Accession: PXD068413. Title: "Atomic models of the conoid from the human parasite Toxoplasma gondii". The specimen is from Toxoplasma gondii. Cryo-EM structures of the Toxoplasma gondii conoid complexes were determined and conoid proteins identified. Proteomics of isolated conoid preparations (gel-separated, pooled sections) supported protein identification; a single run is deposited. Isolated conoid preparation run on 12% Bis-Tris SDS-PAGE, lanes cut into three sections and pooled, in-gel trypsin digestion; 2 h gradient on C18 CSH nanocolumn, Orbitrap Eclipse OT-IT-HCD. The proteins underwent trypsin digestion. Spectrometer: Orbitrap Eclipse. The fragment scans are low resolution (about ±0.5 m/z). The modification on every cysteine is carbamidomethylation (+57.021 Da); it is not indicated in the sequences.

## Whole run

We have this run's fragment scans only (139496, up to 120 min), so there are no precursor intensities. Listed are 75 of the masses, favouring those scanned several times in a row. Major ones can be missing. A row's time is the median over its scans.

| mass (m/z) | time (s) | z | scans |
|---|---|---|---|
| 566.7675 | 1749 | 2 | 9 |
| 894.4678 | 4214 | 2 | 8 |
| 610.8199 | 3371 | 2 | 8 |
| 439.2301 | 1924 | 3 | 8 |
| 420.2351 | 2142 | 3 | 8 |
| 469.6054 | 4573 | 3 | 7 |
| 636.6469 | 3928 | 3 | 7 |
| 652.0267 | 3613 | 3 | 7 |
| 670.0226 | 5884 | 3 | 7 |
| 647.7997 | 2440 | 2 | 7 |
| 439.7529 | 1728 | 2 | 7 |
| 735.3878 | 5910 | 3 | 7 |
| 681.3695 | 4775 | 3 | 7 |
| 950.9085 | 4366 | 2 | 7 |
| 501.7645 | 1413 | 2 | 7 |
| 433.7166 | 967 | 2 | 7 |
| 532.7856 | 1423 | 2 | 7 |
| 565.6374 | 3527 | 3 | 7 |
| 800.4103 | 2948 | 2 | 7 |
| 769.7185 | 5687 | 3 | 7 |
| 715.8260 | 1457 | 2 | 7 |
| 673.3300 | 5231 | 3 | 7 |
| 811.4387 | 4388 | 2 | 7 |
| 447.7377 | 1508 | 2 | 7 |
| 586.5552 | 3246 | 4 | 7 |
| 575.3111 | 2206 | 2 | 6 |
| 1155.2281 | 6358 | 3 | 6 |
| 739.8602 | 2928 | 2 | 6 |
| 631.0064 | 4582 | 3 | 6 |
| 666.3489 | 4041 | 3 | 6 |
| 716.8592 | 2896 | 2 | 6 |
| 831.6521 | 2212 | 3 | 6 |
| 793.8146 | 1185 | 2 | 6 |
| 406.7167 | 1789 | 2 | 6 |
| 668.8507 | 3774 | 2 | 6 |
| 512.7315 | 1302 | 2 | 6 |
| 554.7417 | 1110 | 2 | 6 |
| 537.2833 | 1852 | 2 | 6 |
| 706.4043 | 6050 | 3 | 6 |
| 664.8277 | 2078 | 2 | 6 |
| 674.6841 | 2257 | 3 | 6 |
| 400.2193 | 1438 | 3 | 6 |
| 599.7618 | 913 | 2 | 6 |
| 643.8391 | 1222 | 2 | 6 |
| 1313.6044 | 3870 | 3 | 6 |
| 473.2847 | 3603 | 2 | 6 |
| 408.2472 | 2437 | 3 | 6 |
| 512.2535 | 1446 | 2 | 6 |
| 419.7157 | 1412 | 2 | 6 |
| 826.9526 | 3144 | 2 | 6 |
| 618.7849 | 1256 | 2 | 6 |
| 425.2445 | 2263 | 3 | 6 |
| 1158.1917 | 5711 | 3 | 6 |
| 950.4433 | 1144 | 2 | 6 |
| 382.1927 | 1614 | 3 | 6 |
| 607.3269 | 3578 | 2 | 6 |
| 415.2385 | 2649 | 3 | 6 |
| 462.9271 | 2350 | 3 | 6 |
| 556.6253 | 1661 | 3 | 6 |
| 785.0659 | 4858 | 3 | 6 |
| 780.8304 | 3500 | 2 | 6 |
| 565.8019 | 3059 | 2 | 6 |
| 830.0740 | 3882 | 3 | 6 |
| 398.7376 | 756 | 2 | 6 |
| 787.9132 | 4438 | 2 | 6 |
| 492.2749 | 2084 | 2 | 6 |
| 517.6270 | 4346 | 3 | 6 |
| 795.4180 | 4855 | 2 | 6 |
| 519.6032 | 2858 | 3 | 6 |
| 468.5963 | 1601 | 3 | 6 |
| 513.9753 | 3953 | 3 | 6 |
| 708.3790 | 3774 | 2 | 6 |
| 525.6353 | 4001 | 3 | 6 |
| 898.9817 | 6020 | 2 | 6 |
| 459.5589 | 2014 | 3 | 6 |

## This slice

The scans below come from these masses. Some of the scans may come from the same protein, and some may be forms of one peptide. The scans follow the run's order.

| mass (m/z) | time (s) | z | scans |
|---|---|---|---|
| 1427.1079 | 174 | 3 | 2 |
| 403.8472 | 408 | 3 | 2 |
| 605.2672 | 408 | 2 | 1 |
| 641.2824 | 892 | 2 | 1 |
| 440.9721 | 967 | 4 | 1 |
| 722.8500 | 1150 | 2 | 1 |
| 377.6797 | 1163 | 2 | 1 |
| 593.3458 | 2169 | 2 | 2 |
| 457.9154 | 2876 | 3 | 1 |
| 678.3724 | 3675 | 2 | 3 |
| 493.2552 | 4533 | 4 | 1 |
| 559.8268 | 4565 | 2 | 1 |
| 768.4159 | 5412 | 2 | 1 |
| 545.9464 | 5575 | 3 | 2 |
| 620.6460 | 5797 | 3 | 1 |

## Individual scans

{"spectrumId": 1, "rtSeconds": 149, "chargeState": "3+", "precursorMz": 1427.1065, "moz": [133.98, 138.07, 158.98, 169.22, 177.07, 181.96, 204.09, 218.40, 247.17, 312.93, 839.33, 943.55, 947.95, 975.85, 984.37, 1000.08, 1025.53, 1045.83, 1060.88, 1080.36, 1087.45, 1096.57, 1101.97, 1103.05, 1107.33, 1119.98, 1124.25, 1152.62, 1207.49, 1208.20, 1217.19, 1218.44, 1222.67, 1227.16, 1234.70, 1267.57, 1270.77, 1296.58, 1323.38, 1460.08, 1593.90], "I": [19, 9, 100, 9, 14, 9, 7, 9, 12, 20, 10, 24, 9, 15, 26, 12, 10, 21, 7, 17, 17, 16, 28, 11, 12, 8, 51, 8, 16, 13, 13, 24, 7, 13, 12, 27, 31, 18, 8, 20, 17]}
Match: no reliable match

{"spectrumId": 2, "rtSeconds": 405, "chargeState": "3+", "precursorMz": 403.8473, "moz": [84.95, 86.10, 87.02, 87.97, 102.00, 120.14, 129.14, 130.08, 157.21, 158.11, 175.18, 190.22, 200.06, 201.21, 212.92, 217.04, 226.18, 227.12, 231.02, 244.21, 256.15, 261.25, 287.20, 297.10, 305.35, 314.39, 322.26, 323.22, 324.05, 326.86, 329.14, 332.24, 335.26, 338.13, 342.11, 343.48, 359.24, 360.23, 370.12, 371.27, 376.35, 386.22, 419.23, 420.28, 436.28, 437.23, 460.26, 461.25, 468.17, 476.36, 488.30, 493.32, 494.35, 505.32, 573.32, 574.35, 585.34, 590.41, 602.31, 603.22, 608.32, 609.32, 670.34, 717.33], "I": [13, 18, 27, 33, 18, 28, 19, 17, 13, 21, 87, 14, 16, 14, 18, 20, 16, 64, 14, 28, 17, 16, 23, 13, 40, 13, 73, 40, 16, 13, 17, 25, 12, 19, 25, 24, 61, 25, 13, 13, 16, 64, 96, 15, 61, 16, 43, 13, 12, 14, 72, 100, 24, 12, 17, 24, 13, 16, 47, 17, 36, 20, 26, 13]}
Match: SRDENDGNFR - 99%
From: Alpha-carbonic anhydrase domain-containing protein (TGME49_297070, S8FBC4)
Peak annotations: 120.14 imm F, 157.21 y1-H2O, 158.11 y1-NH3, 175.18 y1, 226.18 b2-H2O, 244.21 b2, 322.26 y2, 359.24 b3 or b6^2, 436.28 y3, 437.23 y3 13C, 488.30 b4, 493.32 y4, 494.35 y4 13C, 602.31 b5, 603.22 b5 13C, 608.32 y5, 717.33 b6

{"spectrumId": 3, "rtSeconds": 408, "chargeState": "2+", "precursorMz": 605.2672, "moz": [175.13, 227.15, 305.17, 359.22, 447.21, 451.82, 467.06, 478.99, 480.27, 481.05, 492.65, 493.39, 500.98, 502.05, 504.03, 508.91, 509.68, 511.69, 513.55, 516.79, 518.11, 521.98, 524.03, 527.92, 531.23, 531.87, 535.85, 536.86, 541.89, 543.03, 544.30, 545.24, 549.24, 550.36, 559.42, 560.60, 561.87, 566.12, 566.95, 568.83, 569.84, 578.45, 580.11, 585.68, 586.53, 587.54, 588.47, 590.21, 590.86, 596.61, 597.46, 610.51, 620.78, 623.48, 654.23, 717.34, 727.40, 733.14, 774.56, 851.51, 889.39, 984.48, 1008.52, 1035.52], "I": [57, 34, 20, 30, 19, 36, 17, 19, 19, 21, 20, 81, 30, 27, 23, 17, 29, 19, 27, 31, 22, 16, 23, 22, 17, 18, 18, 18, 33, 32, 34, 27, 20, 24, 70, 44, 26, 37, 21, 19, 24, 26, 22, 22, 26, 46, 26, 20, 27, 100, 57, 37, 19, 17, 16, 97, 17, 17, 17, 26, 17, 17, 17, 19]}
Same neutral mass as scan 2, in a different charge state and at about the same time. Recurring here: that scan's b6, y1 and y4.
Match: SRDENDGNFR - 90%
From: Alpha-carbonic anhydrase domain-containing protein (TGME49_297070, S8FBC4)
Peak annotations: 175.13 y1, 227.15 b2-NH3, 359.22 b3, 493.39 y4, 561.87 y9^2, 596.61 parent-H2O^2, 717.34 b6, 851.51 y7, 1035.52 b9

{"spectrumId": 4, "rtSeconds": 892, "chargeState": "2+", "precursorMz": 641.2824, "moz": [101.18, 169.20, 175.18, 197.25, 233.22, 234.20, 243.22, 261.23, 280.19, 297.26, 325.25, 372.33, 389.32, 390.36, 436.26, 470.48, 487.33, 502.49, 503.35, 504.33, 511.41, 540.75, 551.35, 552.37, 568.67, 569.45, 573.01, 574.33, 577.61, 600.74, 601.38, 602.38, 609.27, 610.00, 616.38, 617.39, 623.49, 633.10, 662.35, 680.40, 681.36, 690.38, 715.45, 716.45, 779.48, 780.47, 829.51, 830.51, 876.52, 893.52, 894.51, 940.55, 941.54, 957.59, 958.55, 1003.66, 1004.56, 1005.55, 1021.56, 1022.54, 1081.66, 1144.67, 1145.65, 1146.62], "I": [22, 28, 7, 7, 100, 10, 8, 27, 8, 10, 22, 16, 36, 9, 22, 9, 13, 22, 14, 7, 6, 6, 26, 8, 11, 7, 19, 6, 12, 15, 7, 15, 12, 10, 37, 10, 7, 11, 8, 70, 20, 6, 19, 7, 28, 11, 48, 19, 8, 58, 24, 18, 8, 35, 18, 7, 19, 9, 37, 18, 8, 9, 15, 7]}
Match: M(+15.99)LQNVEDNM(+15.99)R - 99%
From: Alpha-carbonic anhydrase domain-containing protein (TGME49_297070, S8FBC4)
Peak annotations: 175.18 y1, 233.22 a2, 243.22 b2-H2O, 261.23 b2, 372.33 b3-NH3, 389.32 b3, 390.36 b3 13C, 436.26 y3, 502.49 y8-H2O^2, 503.35 b4, 511.41 y8^2, 551.35 y4, 552.37 y4 13C, 574.33 a5, 602.38 b5, 662.35 y5-H2O, 680.40 y5, 681.36 y5 13C, 779.48 y6, 780.47 y6 13C, 829.51 b7-NH3, 830.51 b7-NH3 13C, 876.52 y7-NH3, 893.52 y7, 894.51 y7 13C, 1003.66 y8-H2O, 1004.56 y8-NH3, 1005.55 y8-NH3 13C, 1021.56 y8, 1022.54 y8 13C

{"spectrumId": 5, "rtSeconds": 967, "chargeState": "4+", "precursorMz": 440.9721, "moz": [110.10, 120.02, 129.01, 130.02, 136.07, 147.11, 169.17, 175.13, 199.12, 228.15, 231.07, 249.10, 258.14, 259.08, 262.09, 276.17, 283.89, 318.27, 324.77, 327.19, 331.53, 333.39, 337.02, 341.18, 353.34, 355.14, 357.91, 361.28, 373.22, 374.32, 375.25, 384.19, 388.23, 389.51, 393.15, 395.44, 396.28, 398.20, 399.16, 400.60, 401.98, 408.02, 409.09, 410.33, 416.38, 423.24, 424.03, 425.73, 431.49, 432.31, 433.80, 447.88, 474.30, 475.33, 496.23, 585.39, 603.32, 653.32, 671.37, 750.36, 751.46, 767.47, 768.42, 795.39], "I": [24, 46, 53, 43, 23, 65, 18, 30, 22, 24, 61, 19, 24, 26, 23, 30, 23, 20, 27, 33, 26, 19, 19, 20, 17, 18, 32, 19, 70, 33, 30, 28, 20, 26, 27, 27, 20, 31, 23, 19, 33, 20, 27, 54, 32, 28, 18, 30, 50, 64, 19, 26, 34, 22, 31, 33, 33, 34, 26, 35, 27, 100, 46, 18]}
Match: unassigned

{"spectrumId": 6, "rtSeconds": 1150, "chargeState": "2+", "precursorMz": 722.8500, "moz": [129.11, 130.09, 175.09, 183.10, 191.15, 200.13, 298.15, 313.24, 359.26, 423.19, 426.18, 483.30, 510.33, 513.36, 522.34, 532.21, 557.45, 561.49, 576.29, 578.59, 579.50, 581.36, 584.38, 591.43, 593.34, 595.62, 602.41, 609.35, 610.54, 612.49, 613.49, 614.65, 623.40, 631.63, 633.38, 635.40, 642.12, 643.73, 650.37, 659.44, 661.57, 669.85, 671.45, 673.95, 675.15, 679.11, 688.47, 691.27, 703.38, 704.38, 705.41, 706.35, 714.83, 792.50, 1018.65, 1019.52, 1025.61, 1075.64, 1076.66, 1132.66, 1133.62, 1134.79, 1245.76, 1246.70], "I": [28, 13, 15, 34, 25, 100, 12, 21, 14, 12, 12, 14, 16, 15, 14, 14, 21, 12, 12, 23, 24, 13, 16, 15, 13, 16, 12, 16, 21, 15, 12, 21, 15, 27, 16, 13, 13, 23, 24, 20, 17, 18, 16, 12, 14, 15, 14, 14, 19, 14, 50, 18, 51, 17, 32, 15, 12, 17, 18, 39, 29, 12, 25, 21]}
Match: no reliable match

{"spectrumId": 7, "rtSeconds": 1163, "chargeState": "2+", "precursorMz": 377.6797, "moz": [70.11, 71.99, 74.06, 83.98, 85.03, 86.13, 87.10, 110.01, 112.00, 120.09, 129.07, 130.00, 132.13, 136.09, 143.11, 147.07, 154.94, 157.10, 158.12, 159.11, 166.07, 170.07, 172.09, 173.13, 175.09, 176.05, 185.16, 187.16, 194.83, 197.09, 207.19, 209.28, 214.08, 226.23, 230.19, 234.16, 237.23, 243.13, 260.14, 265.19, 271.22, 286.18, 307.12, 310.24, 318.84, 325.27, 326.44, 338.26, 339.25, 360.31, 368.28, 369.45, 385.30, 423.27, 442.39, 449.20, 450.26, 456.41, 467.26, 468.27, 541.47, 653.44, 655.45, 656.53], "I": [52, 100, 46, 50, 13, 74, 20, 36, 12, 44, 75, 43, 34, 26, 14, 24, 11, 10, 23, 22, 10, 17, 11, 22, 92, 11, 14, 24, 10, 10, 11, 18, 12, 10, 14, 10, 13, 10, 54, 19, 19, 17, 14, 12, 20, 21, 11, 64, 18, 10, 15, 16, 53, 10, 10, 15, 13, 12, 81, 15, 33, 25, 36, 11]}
Match: no peptide assigned

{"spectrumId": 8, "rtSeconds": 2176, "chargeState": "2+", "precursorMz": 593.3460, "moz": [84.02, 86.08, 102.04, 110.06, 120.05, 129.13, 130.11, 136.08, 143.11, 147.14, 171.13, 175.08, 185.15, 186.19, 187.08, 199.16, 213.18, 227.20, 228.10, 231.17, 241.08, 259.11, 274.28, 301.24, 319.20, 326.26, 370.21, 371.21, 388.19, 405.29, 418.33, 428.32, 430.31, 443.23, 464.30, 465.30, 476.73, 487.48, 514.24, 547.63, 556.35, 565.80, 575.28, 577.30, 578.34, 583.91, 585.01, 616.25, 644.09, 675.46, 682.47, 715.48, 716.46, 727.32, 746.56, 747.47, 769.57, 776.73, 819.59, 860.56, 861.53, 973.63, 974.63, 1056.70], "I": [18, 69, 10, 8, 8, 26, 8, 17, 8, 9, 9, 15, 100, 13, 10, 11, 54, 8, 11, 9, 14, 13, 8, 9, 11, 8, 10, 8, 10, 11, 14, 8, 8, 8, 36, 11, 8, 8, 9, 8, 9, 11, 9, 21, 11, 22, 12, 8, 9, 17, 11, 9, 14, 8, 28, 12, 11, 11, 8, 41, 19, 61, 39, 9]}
Match: VILNAEQVATK - 99%
From: Small ribosomal subunit protein mS35 mitochondrial conserved domain-containing protein (TGME49_203620, S8F5W4)
Peak annotations: 86.08 imm L/I, 129.13 y1-H2O, 147.14 y1, 185.15 a2, 213.18 b2, 231.17 y2-NH3, 301.24 y3-H2O, 319.20 y3, 326.26 b3, 418.33 y4, 487.48 y9^2, 675.46 y6, 746.56 y7, 747.47 y7 13C, 860.56 y8, 861.53 y8 13C, 973.63 y9, 974.63 y9 13C

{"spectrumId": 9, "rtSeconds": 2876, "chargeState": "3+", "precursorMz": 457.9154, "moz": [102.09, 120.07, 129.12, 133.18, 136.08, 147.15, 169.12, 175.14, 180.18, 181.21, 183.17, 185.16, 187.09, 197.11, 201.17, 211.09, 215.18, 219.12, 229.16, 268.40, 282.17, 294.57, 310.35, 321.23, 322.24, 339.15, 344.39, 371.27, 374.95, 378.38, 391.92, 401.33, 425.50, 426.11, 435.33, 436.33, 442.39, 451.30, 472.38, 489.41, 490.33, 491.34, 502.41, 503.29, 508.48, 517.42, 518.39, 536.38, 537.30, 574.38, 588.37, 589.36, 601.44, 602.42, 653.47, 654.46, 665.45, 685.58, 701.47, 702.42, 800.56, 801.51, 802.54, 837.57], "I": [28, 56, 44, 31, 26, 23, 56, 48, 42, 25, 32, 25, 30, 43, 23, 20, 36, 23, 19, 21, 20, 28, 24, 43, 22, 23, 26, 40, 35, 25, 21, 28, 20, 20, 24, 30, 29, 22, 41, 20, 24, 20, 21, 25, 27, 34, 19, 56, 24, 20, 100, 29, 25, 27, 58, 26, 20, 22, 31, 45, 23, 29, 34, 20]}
Match: QPLPVATETM(+15.99)LR - 99%
From: Alpha-carbonic anhydrase domain-containing protein (TGME49_297070, S8FBC4)
Peak annotations: 175.14 y1, 321.23 b3-H2O, 339.15 b3, 435.33 y3, 436.33 b4, 517.42 y9^2, 536.38 y4, 537.30 y4 13C, 665.45 y5, 837.57 y7

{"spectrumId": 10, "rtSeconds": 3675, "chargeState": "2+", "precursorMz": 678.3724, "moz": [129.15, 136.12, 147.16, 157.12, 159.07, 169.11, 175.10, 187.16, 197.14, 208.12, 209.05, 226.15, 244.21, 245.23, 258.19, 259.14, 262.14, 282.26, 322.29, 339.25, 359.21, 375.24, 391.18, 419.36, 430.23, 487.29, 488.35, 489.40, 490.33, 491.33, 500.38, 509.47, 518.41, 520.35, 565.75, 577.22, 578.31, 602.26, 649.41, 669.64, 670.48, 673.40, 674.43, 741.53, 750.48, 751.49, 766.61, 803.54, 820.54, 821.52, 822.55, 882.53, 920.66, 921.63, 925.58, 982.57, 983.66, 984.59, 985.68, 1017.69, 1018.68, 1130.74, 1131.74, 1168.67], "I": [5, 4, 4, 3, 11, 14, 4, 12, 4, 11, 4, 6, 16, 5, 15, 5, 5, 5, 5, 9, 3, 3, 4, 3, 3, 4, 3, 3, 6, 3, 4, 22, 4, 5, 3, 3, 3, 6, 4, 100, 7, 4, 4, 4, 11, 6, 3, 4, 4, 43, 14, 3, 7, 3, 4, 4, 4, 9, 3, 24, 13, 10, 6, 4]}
Against scan 9, this peptide measures about 15.99 Da lighter. The peaks in common include that scan's b3 and y1. Moved by the same mass, divided by the ion's charge: scan 9's y4 to 520.35, y5 to 649.41, y7 to 821.52, y9^2 to 509.47.
Match: QPLPVATETMLR - 99%
From: Alpha-carbonic anhydrase domain-containing protein (TGME49_297070, S8FBC4)
Peak annotations: 157.12 y1-H2O, 175.10 y1, 208.12 b2-H2O, 226.15 b2, 322.29 b3-NH3, 339.25 b3, 509.47 y9^2, 518.41 b5-NH3, 520.35 y4, 649.41 y5, 669.64 parent-H2O^2, 750.48 y6, 751.49 y6 13C, 803.54 y7-H2O, 821.52 y7, 822.55 y7 13C, 1017.69 y9, 1018.68 y9 13C, 1130.74 y10, 1131.74 y10 13C

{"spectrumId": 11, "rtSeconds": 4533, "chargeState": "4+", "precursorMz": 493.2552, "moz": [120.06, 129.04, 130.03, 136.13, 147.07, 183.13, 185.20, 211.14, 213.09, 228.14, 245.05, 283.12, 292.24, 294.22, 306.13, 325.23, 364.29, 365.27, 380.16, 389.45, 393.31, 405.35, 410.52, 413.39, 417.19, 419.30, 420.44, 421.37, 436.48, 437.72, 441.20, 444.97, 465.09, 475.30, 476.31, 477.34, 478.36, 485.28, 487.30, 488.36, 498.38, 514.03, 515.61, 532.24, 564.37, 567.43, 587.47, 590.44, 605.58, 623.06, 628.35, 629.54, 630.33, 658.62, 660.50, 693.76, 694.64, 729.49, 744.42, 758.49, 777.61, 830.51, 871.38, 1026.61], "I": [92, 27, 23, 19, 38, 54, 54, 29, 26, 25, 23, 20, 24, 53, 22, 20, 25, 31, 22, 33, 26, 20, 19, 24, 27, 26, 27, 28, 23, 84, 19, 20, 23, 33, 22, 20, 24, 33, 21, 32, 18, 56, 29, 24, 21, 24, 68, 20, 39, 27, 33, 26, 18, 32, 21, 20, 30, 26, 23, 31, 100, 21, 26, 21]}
Match: NLAGEVAAAFADIHGEEKK - 99%
From: Proteasome 26S regulatory subunit (TGME49_313410, S8ERE3)
Peak annotations: 120.06 imm F, 147.07 y1, 211.14 b2-NH3, 228.14 b2, 478.36 y8^2, 485.28 b5, 514.03 y9^2, 587.47 y10^2, 590.44 y5, 623.06 y11^2, 658.62 y12^2, 693.76 y13^2, 1026.61 y9

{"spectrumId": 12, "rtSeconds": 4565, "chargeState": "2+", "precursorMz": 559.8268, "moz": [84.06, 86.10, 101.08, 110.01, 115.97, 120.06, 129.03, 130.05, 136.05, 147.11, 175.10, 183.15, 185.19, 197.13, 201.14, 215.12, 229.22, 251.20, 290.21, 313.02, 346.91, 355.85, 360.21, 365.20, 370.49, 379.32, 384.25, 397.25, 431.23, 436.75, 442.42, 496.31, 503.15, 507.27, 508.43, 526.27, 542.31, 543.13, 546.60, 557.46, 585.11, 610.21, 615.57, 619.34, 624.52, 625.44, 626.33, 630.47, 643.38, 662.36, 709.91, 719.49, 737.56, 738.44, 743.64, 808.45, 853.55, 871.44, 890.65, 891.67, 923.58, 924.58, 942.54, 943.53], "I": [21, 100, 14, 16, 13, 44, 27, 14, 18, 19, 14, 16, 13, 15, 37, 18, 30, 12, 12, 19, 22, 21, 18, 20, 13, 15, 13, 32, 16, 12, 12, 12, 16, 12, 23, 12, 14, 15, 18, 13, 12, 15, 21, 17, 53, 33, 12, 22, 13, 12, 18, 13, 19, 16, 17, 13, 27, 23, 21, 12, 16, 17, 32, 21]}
Match: no confident match

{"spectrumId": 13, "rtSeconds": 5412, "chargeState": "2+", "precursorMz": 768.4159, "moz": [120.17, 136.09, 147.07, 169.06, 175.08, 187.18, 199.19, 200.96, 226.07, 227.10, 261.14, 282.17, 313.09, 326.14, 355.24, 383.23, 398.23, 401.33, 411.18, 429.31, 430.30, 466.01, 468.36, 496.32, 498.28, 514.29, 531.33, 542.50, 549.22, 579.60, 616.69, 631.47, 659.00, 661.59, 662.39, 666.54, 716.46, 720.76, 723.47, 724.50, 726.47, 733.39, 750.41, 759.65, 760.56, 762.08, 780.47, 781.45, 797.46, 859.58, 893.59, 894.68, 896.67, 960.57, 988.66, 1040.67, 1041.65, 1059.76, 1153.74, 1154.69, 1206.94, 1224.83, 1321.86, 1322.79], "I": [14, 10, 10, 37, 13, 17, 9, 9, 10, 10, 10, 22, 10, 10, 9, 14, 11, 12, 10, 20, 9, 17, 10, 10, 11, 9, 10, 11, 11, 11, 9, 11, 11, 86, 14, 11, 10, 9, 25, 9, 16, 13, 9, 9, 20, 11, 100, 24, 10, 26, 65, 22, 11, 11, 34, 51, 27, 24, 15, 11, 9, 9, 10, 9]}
Match: DVPALFLGGGGYTLR - 99%
From: histone deacetylase (HDAC2, S8EP32)
Peak annotations: 120.17 imm F, 136.09 imm Y, 175.08 y1, 187.18 a2, 355.24 a4, 383.23 b4, 468.36 a5, 496.32 b5, 661.59 y13^2, 666.54 y6, 723.47 y7, 724.50 y7 13C, 759.65 parent-H2O^2, 780.47 y8, 781.45 y8 13C, 893.59 y9, 894.68 y9 13C, 1040.67 y10, 1041.65 y10 13C, 1153.74 y11, 1154.69 y11 13C, 1224.83 y12, 1321.86 y13, 1322.79 y13 13C

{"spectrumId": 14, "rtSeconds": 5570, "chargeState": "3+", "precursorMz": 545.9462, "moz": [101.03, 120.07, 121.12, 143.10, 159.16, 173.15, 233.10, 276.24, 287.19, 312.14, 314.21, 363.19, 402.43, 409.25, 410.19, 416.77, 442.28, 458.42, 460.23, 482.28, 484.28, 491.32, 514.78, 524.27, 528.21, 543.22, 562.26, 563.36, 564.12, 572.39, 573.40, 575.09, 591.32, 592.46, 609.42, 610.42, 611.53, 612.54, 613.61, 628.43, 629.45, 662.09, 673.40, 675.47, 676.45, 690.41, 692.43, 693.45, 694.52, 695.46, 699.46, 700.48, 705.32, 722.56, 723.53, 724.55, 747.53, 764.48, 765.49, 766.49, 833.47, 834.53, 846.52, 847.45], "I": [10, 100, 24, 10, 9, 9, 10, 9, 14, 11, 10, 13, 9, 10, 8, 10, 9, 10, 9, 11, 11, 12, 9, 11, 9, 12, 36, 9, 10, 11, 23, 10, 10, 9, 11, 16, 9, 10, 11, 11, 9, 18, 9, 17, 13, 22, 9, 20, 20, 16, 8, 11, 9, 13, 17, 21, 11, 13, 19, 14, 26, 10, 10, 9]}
Match: VDAEQFLSALADQTK - 99%
From: Cyclin-dependent kinase 2 homolog (TGME49_304970, A0A125YUD2)
Peak annotations: 120.07 imm F, 402.43 b7^2, 491.32 y4, 543.22 b5, 562.26 y5, 563.36 y5 13C, 573.40 b11^2, 675.47 y6, 690.41 b6, 833.47 y8, 834.53 y8 13C

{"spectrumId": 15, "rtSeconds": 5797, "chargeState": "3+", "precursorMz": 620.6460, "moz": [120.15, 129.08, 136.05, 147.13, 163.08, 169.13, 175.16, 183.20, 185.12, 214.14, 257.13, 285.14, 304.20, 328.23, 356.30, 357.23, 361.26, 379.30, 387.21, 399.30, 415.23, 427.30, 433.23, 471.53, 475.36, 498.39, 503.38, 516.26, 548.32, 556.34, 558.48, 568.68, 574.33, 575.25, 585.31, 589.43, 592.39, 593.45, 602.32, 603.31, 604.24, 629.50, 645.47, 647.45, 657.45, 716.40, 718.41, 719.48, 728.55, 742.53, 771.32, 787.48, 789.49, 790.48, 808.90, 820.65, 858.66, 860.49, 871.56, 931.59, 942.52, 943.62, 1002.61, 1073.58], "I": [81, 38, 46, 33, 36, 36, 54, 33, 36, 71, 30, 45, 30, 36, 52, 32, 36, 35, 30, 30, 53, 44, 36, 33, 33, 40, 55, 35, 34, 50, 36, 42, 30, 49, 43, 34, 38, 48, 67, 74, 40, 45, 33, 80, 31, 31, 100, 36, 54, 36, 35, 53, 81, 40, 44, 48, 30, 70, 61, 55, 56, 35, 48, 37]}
Match: GGVAAFAAAAAAAAAAVDEER - 99%
From: Transmembrane protein (TGRH88_082480, A0A7J6K4N7)
Peak annotations: 120.15 imm F, 175.16 y1, 214.14 b3, 257.13 a4, 304.20 y2, 356.30 b5, 433.23 y3, 503.38 b6, 548.32 y4, 574.33 b7, 645.47 b8, 647.45 y5, 716.40 b9, 718.41 y6, 719.48 y6 13C, 787.48 b10, 789.49 y7, 790.48 y7 13C, 860.49 y8, 931.59 y9, 1002.61 y10, 1073.58 y11

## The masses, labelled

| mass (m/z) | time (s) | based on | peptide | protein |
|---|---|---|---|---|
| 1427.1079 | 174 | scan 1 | unknown | - |
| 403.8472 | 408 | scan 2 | SRDENDGNFR | Alpha-carbonic anhydrase domain-containing protein (S8FBC4) |
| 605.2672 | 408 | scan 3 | SRDENDGNFR | Alpha-carbonic anhydrase domain-containing protein (S8FBC4) |
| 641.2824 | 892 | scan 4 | M(+15.99)LQNVEDNM(+15.99)R | Alpha-carbonic anhydrase domain-containing protein (S8FBC4) |
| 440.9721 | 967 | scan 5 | unknown | - |
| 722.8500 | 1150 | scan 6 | unknown | - |
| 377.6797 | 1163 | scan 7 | unknown | - |
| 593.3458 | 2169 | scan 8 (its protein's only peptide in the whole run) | VILNAEQVATK | Small ribosomal subunit protein mS35 mitochondrial conserved domain-containing protein (S8F5W4) (rests on one peptide) |
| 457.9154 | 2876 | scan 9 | QPLPVATETM(+15.99)LR | Alpha-carbonic anhydrase domain-containing protein (S8FBC4) |
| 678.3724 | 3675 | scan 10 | QPLPVATETMLR | Alpha-carbonic anhydrase domain-containing protein (S8FBC4) |
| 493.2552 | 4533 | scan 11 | NLAGEVAAAFADIHGEEKK | Proteasome 26S regulatory subunit (S8ERE3) |
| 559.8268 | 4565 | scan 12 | unknown | - |
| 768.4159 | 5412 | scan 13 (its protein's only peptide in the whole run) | DVPALFLGGGGYTLR | HDAC2 (rests on one peptide) |
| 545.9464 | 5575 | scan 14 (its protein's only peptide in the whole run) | VDAEQFLSALADQTK | Cyclin-dependent kinase 2 homolog (A0A125YUD2) (rests on one peptide) |
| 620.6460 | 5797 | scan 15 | GGVAAFAAAAAAAAAAVDEER | Transmembrane protein (A0A7J6K4N7) |

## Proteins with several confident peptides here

- Scans 2, 3, 4, 9 and 10: 3 peptides of Alpha-carbonic anhydrase domain-containing protein (TGME49_297070, S8FBC4). These scans cover residues 406-417 and 429-448 of its 519 residues.